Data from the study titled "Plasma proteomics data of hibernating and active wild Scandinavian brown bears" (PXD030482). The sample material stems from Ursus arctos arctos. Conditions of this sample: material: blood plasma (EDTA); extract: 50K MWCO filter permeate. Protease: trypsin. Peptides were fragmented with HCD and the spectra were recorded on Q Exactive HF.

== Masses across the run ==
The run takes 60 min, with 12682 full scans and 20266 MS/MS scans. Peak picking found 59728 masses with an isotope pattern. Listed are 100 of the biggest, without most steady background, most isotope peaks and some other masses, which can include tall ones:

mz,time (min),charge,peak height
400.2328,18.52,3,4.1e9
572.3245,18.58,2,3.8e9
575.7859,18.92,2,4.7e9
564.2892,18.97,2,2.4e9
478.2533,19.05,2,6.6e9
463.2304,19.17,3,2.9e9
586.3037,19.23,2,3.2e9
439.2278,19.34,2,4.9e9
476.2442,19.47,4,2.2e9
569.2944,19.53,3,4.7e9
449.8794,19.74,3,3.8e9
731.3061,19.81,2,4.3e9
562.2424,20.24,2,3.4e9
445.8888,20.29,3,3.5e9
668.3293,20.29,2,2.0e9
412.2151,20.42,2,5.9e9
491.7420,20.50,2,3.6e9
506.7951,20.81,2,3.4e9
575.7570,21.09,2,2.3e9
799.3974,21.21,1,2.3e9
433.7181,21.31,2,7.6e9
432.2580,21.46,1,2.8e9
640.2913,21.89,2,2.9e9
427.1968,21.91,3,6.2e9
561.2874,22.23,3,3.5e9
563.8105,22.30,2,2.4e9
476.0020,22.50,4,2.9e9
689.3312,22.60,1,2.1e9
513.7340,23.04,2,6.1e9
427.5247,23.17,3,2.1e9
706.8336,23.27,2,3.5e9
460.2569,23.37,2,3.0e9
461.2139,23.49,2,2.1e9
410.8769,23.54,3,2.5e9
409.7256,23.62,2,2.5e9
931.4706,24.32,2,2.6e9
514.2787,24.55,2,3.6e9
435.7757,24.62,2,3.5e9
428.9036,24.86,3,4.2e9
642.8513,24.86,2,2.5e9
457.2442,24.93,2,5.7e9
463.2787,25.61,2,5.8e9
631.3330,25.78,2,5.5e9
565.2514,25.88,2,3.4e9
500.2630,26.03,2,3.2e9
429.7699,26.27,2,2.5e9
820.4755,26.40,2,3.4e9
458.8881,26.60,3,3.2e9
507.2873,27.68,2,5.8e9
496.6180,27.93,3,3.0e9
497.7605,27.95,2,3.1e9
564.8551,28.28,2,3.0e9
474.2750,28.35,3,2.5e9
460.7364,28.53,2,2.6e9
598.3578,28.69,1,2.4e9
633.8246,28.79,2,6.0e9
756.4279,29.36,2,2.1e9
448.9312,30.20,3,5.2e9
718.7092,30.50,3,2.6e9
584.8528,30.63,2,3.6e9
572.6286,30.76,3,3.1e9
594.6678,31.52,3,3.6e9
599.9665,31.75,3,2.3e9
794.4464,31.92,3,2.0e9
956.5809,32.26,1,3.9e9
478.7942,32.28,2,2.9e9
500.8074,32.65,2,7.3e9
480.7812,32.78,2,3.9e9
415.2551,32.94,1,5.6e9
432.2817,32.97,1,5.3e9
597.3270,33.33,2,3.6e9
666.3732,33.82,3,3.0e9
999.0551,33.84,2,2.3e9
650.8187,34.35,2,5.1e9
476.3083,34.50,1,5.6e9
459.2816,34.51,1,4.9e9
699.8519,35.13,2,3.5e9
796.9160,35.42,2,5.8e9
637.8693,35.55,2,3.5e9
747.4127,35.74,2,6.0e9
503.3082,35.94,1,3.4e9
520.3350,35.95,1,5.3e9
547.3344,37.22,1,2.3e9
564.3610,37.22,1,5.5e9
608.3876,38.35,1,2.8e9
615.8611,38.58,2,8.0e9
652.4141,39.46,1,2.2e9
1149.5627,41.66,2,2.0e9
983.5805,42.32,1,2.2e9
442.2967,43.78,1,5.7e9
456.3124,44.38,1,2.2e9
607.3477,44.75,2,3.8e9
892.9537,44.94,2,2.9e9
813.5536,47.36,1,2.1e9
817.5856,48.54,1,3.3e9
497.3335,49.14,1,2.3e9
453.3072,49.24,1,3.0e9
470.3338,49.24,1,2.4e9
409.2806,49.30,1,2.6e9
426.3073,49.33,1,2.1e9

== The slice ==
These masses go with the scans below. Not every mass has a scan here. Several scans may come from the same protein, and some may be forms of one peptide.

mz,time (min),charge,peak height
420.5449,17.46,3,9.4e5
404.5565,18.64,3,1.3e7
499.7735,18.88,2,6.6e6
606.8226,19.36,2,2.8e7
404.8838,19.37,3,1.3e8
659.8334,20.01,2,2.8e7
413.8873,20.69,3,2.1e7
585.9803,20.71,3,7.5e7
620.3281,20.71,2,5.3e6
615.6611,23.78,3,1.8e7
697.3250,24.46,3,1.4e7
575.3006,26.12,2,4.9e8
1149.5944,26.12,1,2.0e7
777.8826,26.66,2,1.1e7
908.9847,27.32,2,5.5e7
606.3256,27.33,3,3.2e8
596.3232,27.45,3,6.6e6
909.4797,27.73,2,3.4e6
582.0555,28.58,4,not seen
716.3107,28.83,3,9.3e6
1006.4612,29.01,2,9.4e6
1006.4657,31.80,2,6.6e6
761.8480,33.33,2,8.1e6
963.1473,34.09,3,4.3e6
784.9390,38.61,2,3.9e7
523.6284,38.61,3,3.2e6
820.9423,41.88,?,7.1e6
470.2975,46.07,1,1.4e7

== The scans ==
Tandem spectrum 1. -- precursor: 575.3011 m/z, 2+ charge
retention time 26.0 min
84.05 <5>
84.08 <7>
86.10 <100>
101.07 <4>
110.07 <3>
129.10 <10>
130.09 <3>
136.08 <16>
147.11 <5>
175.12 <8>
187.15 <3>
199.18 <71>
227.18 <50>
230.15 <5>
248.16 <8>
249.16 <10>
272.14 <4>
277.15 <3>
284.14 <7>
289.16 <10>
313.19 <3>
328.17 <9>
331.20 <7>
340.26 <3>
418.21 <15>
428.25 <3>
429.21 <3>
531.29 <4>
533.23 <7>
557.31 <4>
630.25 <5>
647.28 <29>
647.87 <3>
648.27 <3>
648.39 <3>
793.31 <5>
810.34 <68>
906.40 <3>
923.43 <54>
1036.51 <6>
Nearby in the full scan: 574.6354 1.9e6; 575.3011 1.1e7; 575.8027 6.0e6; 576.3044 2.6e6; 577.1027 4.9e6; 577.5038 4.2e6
Identified fragments: 175.12 y1 +R, 289.16 y2 +N, 418.21 y3 +E, 533.23 y4 +D, 647.28 y5 +N, 810.34 y6 +Y, 923.43 y7 +I, 1036.51 y8 +L, 227.18 b2 +LL, 340.26 b3 +I, 272.14 y2-NH3, 630.25 y5-NH3, 793.31 y6-NH3, 906.40 y7-NH3, 199.18 a2, 249.16 IY-CO internal, 277.15 IY internal, 84.05 imm. E-H2O, 86.10 imm. L/I, 136.08 imm. Y
Sequence: LLIYNDENR (99%)

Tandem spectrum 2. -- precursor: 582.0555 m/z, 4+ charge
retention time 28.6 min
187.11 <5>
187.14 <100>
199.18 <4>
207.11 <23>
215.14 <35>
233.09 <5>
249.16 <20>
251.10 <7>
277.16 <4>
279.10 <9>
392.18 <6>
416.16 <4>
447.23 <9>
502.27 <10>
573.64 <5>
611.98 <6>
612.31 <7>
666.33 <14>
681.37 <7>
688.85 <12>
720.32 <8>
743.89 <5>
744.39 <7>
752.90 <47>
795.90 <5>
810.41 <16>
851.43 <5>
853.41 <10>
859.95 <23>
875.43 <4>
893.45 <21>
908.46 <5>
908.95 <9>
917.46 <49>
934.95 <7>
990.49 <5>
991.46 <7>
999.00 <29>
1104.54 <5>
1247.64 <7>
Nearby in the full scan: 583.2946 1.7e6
Identified fragments: 681.37 y6, 893.45 y8 +PD, 447.23 y8 2+, 1247.64 y12, 752.90 y14 2+ +TR, 502.27 y14 3+, 810.41 y15 2+ +N(deam), 859.95 y16 2+ +V, 573.64 y16 3+, 917.46 y17 2+ +D, 611.98 y17 3+, 999.00 y18 2+ +Y, 666.33 y18 3+, 215.14 b2 +TL, 743.89 y14-H2O 2+, 744.39 y14-NH3 2+, 851.43 y16-NH3 2+, 908.46 y17-H2O 2+, 908.95 y17-NH3 2+, 187.14 a2, 249.16 IY-CO internal, 251.10 YD-CO internal, 277.16 IY internal, 279.10 YD internal, 392.18 IYD internal, 612.31 y17 3+ 13C
Sequence: TLIYDVN(deam)TRPSGIPDRFSGSK picked at isotope +1 (70%)

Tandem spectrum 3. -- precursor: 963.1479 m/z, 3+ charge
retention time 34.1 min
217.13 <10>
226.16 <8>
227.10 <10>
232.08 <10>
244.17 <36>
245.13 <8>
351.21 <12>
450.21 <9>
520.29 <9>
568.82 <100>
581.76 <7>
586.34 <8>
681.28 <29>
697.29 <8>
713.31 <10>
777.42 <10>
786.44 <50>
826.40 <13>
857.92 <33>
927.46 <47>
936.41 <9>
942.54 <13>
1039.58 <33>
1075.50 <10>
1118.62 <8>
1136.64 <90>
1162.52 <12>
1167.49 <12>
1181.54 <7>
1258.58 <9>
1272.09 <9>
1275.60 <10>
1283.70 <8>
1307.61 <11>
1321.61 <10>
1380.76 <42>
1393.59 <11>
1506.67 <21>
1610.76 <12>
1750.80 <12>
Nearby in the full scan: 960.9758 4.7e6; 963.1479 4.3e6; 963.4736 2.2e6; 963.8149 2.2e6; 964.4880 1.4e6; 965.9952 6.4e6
Identified fragments: 786.44 y7, 942.54 y9 +GV, 1039.58 y10 +P, 520.29 y10 2+, 1136.64 y11 +P, 568.82 y11 2+, 1283.70 y12 +F, 1380.76 y13 +P, 232.08 b2 +AC(cam), 681.28 b6, 1167.49 b12, 1393.59 b14 +PE, 697.29 b14 2+, 1506.67 b15 +L, 1750.80 b17 +PF, 1118.62 y11-H2O, 217.13 PF-CO internal, 227.10 PE internal, 245.13 PF internal, 351.21 PPGV internal, 450.21 PSHQ internal
Sequence: AC(cam)PSHQPGTSSGPELPFPPGVPTLDNVK picked at isotope +1 (90%)

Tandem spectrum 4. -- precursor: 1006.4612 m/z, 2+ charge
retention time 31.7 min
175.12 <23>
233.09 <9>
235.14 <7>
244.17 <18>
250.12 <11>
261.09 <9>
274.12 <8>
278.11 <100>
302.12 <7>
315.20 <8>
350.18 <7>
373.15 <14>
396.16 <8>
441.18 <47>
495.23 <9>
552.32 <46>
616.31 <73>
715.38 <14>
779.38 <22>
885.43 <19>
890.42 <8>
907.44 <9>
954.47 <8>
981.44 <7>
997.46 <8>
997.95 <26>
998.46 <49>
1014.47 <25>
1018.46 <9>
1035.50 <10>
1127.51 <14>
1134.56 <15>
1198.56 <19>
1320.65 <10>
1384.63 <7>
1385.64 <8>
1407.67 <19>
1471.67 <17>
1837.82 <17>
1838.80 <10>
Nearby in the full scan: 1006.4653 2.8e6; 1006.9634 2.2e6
Identified fragments: 244.17 y2 +PK, 315.20 y3 +A, 616.31 y6 +P(ox)GM, 779.38 y7 +Y, 907.44 y8 +Q, 1035.50 y9 +Q, 1198.56 y10 +Y, 1384.63 y11 +W, 1471.67 y12 +S, 278.11 b2 +YN, 441.18 b3 +Y, 890.42 y8-NH3, 1018.46 y9-NH3, 261.09 b2-NH3, 250.12 a2, 274.12 SW internal, 302.12 P(ox)GM internal, 373.15 P(ox)GMA internal, 1385.64 y11 13C
Sequence: YNYVSWYQQYP(ox)GMAPK picked at isotope +1 (70%) or YNYVSWYQQYPGM(ox)APK picked at isotope +1 (25%)
Positional isomers that this scan does not fully resolve.

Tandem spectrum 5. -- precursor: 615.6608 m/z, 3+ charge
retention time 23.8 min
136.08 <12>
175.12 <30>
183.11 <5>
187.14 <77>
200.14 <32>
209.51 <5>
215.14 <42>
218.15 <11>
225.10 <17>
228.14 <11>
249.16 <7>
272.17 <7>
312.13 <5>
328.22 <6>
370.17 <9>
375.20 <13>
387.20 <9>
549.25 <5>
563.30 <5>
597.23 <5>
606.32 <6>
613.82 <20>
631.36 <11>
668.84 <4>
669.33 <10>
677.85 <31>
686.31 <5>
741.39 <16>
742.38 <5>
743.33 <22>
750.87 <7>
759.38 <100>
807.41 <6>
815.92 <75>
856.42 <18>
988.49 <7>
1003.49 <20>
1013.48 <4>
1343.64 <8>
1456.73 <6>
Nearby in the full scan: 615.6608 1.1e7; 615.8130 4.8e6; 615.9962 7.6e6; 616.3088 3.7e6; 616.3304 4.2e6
Identified fragments: 175.12 y1 +R, 387.20 y3 +PD, 741.39 y7, 677.85 y12 2+, 759.38 y13 2+ +Y, 815.92 y14 2+ +I, 215.14 b2 +TL, 328.22 b3 +I, 606.32 b5 +YD, 370.17 y3-NH3, 668.84 y12-H2O 2+, 669.33 y12-NH3 2+, 750.87 y13-NH3 2+, 807.41 y14-NH3 2+, 187.14 a2, 136.08 imm. Y
Sequence: TLIYDVNT(fo)RPSGIPDR (35%)

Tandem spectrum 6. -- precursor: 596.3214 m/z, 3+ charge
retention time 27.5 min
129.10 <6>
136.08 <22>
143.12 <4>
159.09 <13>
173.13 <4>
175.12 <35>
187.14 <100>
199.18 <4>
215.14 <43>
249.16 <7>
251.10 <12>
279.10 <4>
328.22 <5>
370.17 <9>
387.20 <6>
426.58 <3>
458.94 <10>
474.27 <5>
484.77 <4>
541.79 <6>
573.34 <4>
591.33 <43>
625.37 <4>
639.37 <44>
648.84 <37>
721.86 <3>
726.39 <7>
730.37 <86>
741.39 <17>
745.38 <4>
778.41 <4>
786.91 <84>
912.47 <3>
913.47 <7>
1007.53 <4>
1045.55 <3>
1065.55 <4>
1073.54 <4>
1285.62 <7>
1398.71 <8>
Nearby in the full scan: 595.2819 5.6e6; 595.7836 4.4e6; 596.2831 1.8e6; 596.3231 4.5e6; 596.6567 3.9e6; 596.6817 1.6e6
Identified fragments: 175.12 y1 +R, 387.20 y3 +PD, 741.39 y7, 745.38 y13 2+, 370.17 y3-NH3, 136.08 imm. Y
Sequence: ALIYDVNTRPSGIPDR (90%)

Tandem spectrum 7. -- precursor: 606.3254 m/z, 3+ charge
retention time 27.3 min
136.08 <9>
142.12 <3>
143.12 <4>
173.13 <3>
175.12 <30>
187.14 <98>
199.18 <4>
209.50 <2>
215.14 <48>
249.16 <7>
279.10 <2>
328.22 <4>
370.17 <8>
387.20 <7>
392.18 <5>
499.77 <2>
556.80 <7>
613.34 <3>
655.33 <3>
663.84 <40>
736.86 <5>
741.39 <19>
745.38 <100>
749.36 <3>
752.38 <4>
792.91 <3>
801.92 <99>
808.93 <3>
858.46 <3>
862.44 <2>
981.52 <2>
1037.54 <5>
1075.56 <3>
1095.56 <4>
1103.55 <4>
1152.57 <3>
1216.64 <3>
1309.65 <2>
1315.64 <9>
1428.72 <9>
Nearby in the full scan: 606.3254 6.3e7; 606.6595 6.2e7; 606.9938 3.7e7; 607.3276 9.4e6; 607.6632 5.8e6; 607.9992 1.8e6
Identified fragments: 175.12 y1 +R, 387.20 y3 +PD, 741.39 y7, 499.77 y9 2+ +TR, 556.80 y10 2+ +N, 663.84 y12 2+ +DV, 745.38 y13 2+ +Y, 801.92 y14 2+ +I, 858.46 y15 2+ +L, 215.14 b2 +TL, 328.22 b3 +I, 370.17 y3-NH3, 981.52 y9-NH3, 1095.56 y10-NH3, 1309.65 y12-NH3, 655.33 y12-NH3 2+, 736.86 y13-NH3 2+, 792.91 y14-H2O 2+, 187.14 a2, 279.10 YD internal, 392.18 IYD internal, 136.08 imm. Y
Sequence: TLIYDVNTRPSGIPDR (99%)

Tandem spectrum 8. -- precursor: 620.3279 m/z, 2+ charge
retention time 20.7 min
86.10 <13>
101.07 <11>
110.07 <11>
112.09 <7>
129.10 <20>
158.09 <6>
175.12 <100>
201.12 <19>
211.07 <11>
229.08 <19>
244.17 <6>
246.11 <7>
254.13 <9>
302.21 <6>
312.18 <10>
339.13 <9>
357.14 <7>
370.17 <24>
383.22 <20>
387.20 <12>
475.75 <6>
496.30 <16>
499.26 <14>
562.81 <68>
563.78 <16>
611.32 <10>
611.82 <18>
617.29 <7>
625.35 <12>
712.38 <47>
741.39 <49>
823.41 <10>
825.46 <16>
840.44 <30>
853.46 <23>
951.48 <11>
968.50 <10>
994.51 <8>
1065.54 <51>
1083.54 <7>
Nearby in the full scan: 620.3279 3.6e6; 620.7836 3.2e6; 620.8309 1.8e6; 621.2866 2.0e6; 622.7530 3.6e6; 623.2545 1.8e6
Identified fragments: 175.12 y1 +R, 387.20 y3 +PD, 741.39 y7, 499.26 b4, 853.46 b8, 1065.54 b10 +PD, 158.09 y1-NH3, 370.17 y3-NH3, 825.46 a8, 611.32 prec-H2O 2+, 611.82 prec-NH3 2+, 86.10 imm. L/I, 112.09 imm. R-NH3
Sequence: (fo)-VNTRPSGIPDR (30%) or VNT(fo)RPSGIPDR (10%)
Positional isomers that this scan does not fully resolve.

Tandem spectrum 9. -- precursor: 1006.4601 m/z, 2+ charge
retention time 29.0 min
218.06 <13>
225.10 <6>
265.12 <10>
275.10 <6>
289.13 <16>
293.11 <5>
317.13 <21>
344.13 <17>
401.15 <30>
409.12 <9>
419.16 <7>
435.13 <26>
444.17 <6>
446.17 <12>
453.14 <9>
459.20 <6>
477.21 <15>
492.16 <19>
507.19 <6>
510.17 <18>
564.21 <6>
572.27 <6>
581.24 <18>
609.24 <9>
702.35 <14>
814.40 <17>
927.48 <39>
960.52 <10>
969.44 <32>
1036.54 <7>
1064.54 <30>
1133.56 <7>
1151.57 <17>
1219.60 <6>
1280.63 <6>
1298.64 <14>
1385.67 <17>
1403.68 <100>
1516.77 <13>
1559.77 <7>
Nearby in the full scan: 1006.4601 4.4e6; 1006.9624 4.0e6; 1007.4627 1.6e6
Identified fragments: 477.21 y4, 960.52 y8, 1219.60 y11 +SGD, 1403.68 y13 +PS, 702.35 y13 2+, 1559.77 y15 +GV, 293.11 b2 +EY, 453.14 b3 +C(cam), 510.17 b4 +G, 609.24 b5 +V, 459.20 y4-H2O, 1385.67 y13-H2O, 275.10 b2-H2O, 435.13 b3-H2O, 492.16 b4-H2O, 265.12 a2, 581.24 a5, 218.06 C(cam)G internal, 225.10 HS internal, 317.13 C(cam)GV internal, 444.17 PSSGD internal, 572.27 PSSGDK internal
Sequence: EYC(cam)GVPSSGDKELLHSFS (90%)

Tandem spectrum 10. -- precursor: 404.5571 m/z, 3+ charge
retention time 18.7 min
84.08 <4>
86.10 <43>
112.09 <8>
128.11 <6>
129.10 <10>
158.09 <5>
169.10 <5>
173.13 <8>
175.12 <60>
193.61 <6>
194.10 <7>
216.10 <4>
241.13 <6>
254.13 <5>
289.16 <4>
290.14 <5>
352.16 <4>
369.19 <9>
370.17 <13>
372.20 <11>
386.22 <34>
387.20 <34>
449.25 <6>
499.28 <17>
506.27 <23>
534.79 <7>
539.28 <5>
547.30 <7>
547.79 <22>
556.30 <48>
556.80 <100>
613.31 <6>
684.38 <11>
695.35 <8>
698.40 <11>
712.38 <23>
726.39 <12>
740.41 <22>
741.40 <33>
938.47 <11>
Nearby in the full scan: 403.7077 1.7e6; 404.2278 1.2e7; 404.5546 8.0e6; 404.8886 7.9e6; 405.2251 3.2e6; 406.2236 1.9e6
Relative to scan 6, this peptide measures about 575.29 Da lighter. The peaks in common include that scan's y1, y3 and y7.
Identified fragments: 175.12 y1 +R, 290.14 y2 +D, 387.20 y3 +P, 194.10 y3 2+, 741.40 y7, 449.25 y8 2+ +R, 556.80 y10 2+ +NT, 712.38 b7, 158.09 y1-NH3, 369.19 y3-H2O, 370.17 y3-NH3, 547.79 y10-H2O 2+, 695.35 b7-NH3, 684.38 a7, 216.10 NT internal, 372.20 NTR internal, 86.10 imm. L/I, 112.09 imm. R-NH3
Sequence: VNTRPSGIPDR (98%)

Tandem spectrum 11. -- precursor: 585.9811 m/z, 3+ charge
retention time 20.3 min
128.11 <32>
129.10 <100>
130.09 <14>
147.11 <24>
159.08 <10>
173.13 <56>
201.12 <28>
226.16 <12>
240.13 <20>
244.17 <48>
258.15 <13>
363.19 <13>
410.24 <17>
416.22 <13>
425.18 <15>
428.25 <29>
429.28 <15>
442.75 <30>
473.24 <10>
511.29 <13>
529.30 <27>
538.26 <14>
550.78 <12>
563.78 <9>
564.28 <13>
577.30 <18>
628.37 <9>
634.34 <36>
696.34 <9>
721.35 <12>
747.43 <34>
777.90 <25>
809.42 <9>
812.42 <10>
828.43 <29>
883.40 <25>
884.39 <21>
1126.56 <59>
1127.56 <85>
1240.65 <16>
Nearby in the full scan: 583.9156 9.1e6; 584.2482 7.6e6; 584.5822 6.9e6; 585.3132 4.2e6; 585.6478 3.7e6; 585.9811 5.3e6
Identified fragments: 147.11 y1 +K, 628.37 y6, 201.12 b2 +SL, 258.15 b3 +G, 129.10 y1-H2O, 130.09 y1-NH3, 240.13 b3-H2O, 173.13 a2
Sequence: SLGWVEVPEEDLVPGK picked at isotope +2 (45%)

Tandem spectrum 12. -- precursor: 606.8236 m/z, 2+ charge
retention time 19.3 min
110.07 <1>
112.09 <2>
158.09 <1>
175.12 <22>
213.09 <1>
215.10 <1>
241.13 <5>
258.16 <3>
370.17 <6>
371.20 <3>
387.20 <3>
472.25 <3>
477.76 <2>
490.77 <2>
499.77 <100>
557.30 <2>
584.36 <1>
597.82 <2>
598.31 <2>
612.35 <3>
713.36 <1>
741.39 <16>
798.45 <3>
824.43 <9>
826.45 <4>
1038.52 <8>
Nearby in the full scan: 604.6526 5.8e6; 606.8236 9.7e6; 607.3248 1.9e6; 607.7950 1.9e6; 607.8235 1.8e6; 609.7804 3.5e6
Compared with scan 10, the neutral mass is about 0.98 Da heavier. Recurring here: that scan's y1, y3 and y7. Moved by the same mass: scan 10's b7 to 713.36.
Identified fragments: 175.12 y1 +R, 387.20 y3 +PD, 557.30 y5 +GI, 741.39 y7 +PS, 371.20 y7 2+, 499.77 y9 2+ +TR, 215.10 b2 +VN(deam), 472.25 b4 +TR, 713.36 b7 +PSG, 826.45 b8 +I, 1038.52 b10 +PD, 158.09 y1-NH3, 370.17 y3-NH3, 490.77 y9-H2O 2+, 798.45 a8, 597.82 prec-H2O 2+, 598.31 prec-NH3 2+, 213.09 PD internal, 258.16 TR internal, 112.09 imm. R-NH3
Sequence: VN(deam)TRPSGIPDR (99%)

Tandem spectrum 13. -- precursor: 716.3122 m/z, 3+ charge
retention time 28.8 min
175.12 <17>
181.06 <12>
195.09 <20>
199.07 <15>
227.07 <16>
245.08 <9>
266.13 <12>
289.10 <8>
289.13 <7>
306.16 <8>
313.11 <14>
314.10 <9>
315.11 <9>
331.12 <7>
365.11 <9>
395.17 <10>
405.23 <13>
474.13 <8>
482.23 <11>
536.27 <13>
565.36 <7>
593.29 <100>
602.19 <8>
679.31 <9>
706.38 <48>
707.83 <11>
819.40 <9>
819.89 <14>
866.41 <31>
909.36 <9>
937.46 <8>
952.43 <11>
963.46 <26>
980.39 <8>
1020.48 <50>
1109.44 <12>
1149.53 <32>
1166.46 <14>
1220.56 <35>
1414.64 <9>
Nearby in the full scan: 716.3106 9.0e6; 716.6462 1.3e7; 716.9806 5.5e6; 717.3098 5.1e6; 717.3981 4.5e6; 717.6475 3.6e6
Identified fragments: 175.12 y1 +R, 306.16 y2 +M, 405.23 y3 +V, 536.27 y4 +M, 593.29 y5 +G, 706.38 y6 +L, 866.41 y7 +C(cam), 963.46 y8 +P, 482.23 y8 2+, 1020.48 y9 +G, 1149.53 y10 +E, 1220.56 y11 +A, 1414.64 y13 +GH, 707.83 y13 2+, 245.08 b2 +ED, 289.13 y2-NH3, 819.40 y15-H2O 2+, 819.89 y15-NH3 2+, 227.07 b2-H2O, 314.10 b3-H2O, 474.13 b4-H2O, 602.19 b5-H2O, 909.36 b8-H2O, 980.39 b9-H2O, 1109.44 b10-H2O, 1166.46 b11-H2O, 195.09 GH internal, 266.13 GHA internal, 289.10 C(cam)Q internal, 315.11 GPC(cam) internal, 395.17 GHAE internal
Sequence: EDSC(cam)QLGHAEGPC(cam)LGMVMR (99%)

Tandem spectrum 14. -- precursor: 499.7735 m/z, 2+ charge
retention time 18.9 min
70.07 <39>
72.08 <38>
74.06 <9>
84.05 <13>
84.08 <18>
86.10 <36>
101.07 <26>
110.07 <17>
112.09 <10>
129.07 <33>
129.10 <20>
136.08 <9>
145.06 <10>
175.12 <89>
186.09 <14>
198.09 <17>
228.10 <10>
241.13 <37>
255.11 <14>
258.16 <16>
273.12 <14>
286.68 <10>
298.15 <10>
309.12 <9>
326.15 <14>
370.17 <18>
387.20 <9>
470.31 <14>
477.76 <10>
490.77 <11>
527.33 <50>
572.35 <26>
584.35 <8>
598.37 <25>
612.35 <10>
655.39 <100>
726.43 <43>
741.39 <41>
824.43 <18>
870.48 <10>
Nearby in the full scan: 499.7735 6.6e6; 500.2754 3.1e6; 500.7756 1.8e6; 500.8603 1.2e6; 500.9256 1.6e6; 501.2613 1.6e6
Identified fragments: 175.12 y1 +R, 387.20 y3 +PD, 741.39 y7, 258.16 b2 +TR, 612.35 b6, 824.43 b8 +PD, 273.12 y2-NH3, 370.17 y3-NH3, 241.13 b2-NH3, 74.06 a1, 584.35 a6, 490.77 prec-H2O 2+, 70.07 imm. P, 86.10 imm. L/I, 112.09 imm. R-NH3
Sequence: TRPSGIPDR (45%)

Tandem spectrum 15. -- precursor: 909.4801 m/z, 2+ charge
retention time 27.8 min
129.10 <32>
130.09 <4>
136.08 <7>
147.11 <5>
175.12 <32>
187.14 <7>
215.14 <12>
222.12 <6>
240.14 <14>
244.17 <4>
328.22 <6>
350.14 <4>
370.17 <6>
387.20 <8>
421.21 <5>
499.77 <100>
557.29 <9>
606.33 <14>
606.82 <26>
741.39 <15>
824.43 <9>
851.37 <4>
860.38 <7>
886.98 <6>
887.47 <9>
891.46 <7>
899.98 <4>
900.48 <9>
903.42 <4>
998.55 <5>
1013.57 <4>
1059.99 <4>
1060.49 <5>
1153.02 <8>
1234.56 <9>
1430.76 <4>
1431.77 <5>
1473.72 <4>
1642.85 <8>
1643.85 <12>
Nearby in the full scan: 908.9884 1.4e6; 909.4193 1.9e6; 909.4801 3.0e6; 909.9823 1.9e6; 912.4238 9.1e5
Against scan 7, this peptide measures about 0.99 Da heavier. Recurring here: that scan's b2, b3, y1, y3, y7 and y9 2+. Moved by the same mass, divided by the ion's charge: that scan's y10 2+ to 557.29.
Identified fragments: 175.12 y1 +R, 387.20 y3 +PD, 741.39 y7, 998.55 y9 +TR, 499.77 y9 2+, 557.29 y10 2+ +N(deam), 606.82 y11 2+ +V, 215.14 b2 +TL, 328.22 b3 +I, 1431.77 b13, 1643.85 b15 +PD, 370.17 y3-NH3, 1473.72 y13-NH3, 187.14 a2, 900.48 prec-H2O 2+, 136.08 imm. Y
Sequence: TLIYDVN(deam)TRPSGIPDR (99%)

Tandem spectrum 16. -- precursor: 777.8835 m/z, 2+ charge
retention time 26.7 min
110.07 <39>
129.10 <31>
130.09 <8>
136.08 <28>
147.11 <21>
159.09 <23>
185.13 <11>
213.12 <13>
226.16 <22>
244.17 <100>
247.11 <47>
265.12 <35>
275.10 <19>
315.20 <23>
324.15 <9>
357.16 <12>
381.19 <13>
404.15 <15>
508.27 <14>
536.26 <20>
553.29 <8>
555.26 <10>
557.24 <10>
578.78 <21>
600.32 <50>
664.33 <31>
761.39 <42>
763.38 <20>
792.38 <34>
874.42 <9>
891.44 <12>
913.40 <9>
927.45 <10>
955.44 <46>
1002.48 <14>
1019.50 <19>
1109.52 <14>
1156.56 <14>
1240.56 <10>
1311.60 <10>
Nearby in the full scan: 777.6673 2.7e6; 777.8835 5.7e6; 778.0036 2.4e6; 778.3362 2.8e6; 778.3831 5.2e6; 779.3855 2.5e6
Identified fragments: 147.11 y1 +K, 244.17 y2 +P, 315.20 y3 +A, 600.32 y6 +PGM, 763.38 y7 +Y, 891.44 y8 +Q, 1019.50 y9 +Q, 1156.56 y10 +H, 578.78 y10 2+, 213.12 b2 +(+26)-VS, 536.26 b4 +WH, 664.33 b5 +Q, 792.38 b6 +Q, 955.44 b7 +Y, 1109.52 b9 +PG, 555.26 b9 2+, 1240.56 b10 +M, 1311.60 b11 +A, 129.10 y1-H2O, 130.09 y1-NH3, 226.16 y2-H2O, 874.42 y8-NH3, 1002.48 y9-NH3, 381.19 b3-H2O, 185.13 a2, 508.27 a4, 927.45 a7, 324.15 WH internal, 357.16 PGMA internal, 557.24 HQQY internal, 110.07 imm. H, 136.08 imm. Y, 159.09 imm. W
Sequence: (+26)-VSWHQQYPGMAPK (80%)

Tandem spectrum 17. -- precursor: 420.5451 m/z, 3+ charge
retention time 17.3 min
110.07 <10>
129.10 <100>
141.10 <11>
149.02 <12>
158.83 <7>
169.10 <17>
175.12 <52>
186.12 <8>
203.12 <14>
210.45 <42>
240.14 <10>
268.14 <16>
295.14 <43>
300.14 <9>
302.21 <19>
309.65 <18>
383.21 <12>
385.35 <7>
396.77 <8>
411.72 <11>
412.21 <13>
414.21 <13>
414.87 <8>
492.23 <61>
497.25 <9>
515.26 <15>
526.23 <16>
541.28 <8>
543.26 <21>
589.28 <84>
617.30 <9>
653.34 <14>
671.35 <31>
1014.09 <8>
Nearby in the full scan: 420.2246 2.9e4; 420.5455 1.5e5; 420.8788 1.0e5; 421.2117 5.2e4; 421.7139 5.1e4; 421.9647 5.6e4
Identified fragments: 175.12 y1 +R, 492.23 y4 +AMD, 589.28 y5 +P, 295.14 y5 2+, 414.21 b3 +QRE, 543.26 b4 +E, 671.35 b5 +K, 268.14 b2-NH3, 526.23 b4-NH3, 653.34 b5-H2O, 515.26 a4, 414.87 prec-NH3 3+, 141.10 PA-CO internal, 169.10 PA internal, 300.14 PAM internal
Sequence: QREEKPAMDR (99%)

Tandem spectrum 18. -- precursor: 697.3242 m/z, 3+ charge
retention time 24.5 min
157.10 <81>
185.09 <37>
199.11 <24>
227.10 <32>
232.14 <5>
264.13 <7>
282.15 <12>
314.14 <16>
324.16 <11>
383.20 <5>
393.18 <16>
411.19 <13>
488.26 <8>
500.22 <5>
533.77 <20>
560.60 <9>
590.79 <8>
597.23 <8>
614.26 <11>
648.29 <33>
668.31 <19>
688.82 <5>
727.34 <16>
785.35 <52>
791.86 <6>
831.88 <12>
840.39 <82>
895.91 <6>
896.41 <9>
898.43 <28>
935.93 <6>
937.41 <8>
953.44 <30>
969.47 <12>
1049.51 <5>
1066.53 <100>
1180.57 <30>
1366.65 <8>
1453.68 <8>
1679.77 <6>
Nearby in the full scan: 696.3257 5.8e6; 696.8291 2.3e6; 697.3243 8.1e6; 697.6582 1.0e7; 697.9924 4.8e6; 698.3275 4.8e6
Identified fragments: 232.14 y2 +GR, 488.26 y4 +QQ, 648.29 y5 +C(cam), 785.35 y6 +H, 393.18 y6 2+, 898.43 y7 +L, 969.47 y8 +A, 1066.53 y9 +P, 533.77 y9 2+, 1180.57 y10 +N, 590.79 y10 2+, 1366.65 y11 +W, 1453.68 y12 +S, 727.34 y12 2+, 791.86 y13 2+ +E, 1679.77 y14 +P, 840.39 y14 2+, 953.44 y16 2+ +PE, 668.31 y17 3+ +P, 185.09 b2 +SP, 282.15 b3 +P, 411.19 b4 +E, 1049.51 y9-NH3, 831.88 y14-NH3 2+, 895.91 y15-H2O 2+, 264.13 b3-H2O, 157.10 a2, 383.20 a4, 199.11 PE-CO internal, 227.10 PE internal, 314.14 PES internal, 324.16 PPE internal, 500.22 PESW internal, 614.26 PESWN internal, 896.41 y15-H2O 2+ 13C
Sequence: SPPEPESWNPALHC(cam)QQGR (99%)

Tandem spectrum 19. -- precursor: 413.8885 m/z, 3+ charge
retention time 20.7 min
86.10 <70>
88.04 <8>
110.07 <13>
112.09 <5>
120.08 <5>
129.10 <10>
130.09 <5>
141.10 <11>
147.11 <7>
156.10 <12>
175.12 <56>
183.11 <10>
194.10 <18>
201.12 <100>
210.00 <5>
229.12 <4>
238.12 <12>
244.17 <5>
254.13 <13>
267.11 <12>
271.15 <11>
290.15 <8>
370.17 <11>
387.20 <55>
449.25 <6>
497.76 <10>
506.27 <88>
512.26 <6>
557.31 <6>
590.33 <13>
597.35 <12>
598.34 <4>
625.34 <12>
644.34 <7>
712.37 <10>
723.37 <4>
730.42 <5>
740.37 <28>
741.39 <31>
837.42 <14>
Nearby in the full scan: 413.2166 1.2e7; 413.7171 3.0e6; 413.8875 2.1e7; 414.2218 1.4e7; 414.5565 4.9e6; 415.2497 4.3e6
Compared with scan 10, this peptide measures about 27.99 Da heavier. The peaks in common include that scan's y1, y2, y3, y3 2+, y7 and y8 2+. Moved by the same mass: that scan's b7 to 740.37.
Identified fragments: 175.12 y1 +R, 290.15 y2 +D, 387.20 y3 +P, 194.10 y3 2+, 557.31 y5 +GI, 644.34 y6 +S, 741.39 y7 +P, 449.25 y8 2+ +R, 740.37 b7, 370.17 y3-NH3, 712.37 a7, 86.10 imm. L/I, 88.04 imm. D, 112.09 imm. R-NH3
Sequence: (fo)-VNTRPSGIPDR (80%) or VNT(fo)RPSGIPDR (5%)
Positional isomers that this scan does not fully resolve.

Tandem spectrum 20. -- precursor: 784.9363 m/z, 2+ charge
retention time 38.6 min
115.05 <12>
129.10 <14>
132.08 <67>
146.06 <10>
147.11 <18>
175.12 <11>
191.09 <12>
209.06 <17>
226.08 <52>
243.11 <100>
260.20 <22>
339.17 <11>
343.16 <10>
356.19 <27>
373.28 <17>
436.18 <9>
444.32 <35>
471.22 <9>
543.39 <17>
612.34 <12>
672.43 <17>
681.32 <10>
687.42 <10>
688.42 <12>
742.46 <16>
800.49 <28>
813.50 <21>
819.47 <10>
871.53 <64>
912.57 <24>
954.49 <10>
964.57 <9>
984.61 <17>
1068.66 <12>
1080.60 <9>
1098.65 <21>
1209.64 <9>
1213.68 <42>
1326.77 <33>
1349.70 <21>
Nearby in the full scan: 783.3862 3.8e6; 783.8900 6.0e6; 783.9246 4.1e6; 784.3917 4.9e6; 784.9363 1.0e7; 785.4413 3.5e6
Identified fragments: 147.11 y1 +K, 260.20 y2 +L, 373.28 y3 +L, 444.32 y4 +A, 543.39 y5 +V, 672.43 y6 +E, 800.49 y7 +Q, 871.53 y8 +A, 984.61 y9 +L, 1098.65 y10 +N, 1213.68 y11 +D, 1326.77 y12 +L, 243.11 b2 +NQ, 356.19 b3 +L, 471.22 b4 +D, 129.10 y1-H2O, 226.08 b2-NH3, 339.17 b3-NH3, 681.32 b6-NH3, 343.16 LDN internal
Sequence: NQLDNLAQEVALLK (99%)

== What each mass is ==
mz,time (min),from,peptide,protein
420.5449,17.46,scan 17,QREEKPAMDR,ECM1
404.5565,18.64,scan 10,VNTRPSGIPDR,Ig-like domain-containing protein (A0A452U3X5)
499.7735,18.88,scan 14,TRPSGIPDR (only a guess),"Ig-like domain-containing protein (A0A452U3X5), if the peptide is right"
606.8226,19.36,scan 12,VN(deam)TRPSGIPDR,Ig-like domain-containing protein (A0A452U3X5)
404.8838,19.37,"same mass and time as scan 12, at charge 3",VN(deam)TRPSGIPDR,Ig-like domain-containing protein (A0A452U3X5)
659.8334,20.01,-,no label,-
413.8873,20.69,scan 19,(fo)-VNTRPSGIPDR (site uncertain),Ig-like domain-containing protein (A0A452U3X5)
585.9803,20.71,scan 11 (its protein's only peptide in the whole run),SLGWVEVPEEDLVPGK picked at isotope +2 (only a guess),"APBB3, if the peptide is right (rests on one peptide)"
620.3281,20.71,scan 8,(fo)-VNTRPSGIPDR (only a guess),"Ig-like domain-containing protein (A0A452U3X5), if the peptide is right"
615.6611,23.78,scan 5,TLIYDVNT(fo)RPSGIPDR (only a guess),"Ig-like domain-containing protein (A0A452U3X5), if the peptide is right"
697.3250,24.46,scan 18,SPPEPESWNPALHC(cam)QQGR,ECM1
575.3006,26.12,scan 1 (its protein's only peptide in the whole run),LLIYNDENR,Ig-like domain-containing protein (A0A452QJG8) (rests on one peptide)
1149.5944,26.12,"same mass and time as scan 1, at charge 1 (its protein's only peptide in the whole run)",LLIYNDENR,Ig-like domain-containing protein (A0A452QJG8) (rests on one peptide)
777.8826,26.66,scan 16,(+26)-VSWHQQYPGMAPK (uncertain),"Ig-like domain-containing protein (A0A452U3X5), if the peptide is right"
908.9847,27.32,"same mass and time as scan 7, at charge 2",TLIYDVNTRPSGIPDR,Ig-like domain-containing protein (A0A452U3X5)
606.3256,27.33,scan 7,TLIYDVNTRPSGIPDR,Ig-like domain-containing protein (A0A452U3X5)
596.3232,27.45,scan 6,ALIYDVNTRPSGIPDR,a variant or close relative of Ig-like domain-containing protein (A0A452U3X5)
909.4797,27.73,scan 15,TLIYDVN(deam)TRPSGIPDR,Ig-like domain-containing protein (A0A452U3X5)
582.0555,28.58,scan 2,TLIYDVN(deam)TRPSGIPDRFSGSK picked at isotope +1 (uncertain),"Ig-like domain-containing protein (A0A452U3X5), if the peptide is right"
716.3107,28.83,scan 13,EDSC(cam)QLGHAEGPC(cam)LGMVMR,Protein AMBP (A0A384DH26)
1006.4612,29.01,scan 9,EYC(cam)GVPSSGDKELLHSFS,Protein AMBP (A0A384DH26)
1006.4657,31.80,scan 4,YNYVSWYQQYP(ox)GMAPK picked at isotope +1 (site uncertain),a variant or close relative of Ig-like domain-containing protein (A0A452U3X5)
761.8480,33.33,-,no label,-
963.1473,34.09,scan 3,AC(cam)PSHQPGTSSGPELPFPPGVPTLDNVK picked at isotope +1,ECM1
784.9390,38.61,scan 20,NQLDNLAQEVALLK,CLEC3B
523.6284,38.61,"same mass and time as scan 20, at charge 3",NQLDNLAQEVALLK,CLEC3B
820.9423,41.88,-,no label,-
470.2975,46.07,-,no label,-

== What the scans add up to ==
- Scans 3, 17 and 18: 3 peptides of Extracellular matrix protein 1 (ECM1, A0A452RHI7, Ursus americanus). These scans cover residues 7-34 and 162-189 of its 422 residues.
- Scans 4, 6, 7, 10, 12, 15 and 19: 4 peptides of Ig-like domain-containing protein (A0A452U3X5, Ursus maritimus) or of its close relatives. Scans 2, 5, 8, 14 and 16 may belong here too.
- Scans 9 and 13: 2 peptides of Protein AMBP (LOC103678663, A0A384DH26, Ursus maritimus). These scans cover residues 228-246 and 335-352 of its 352 residues.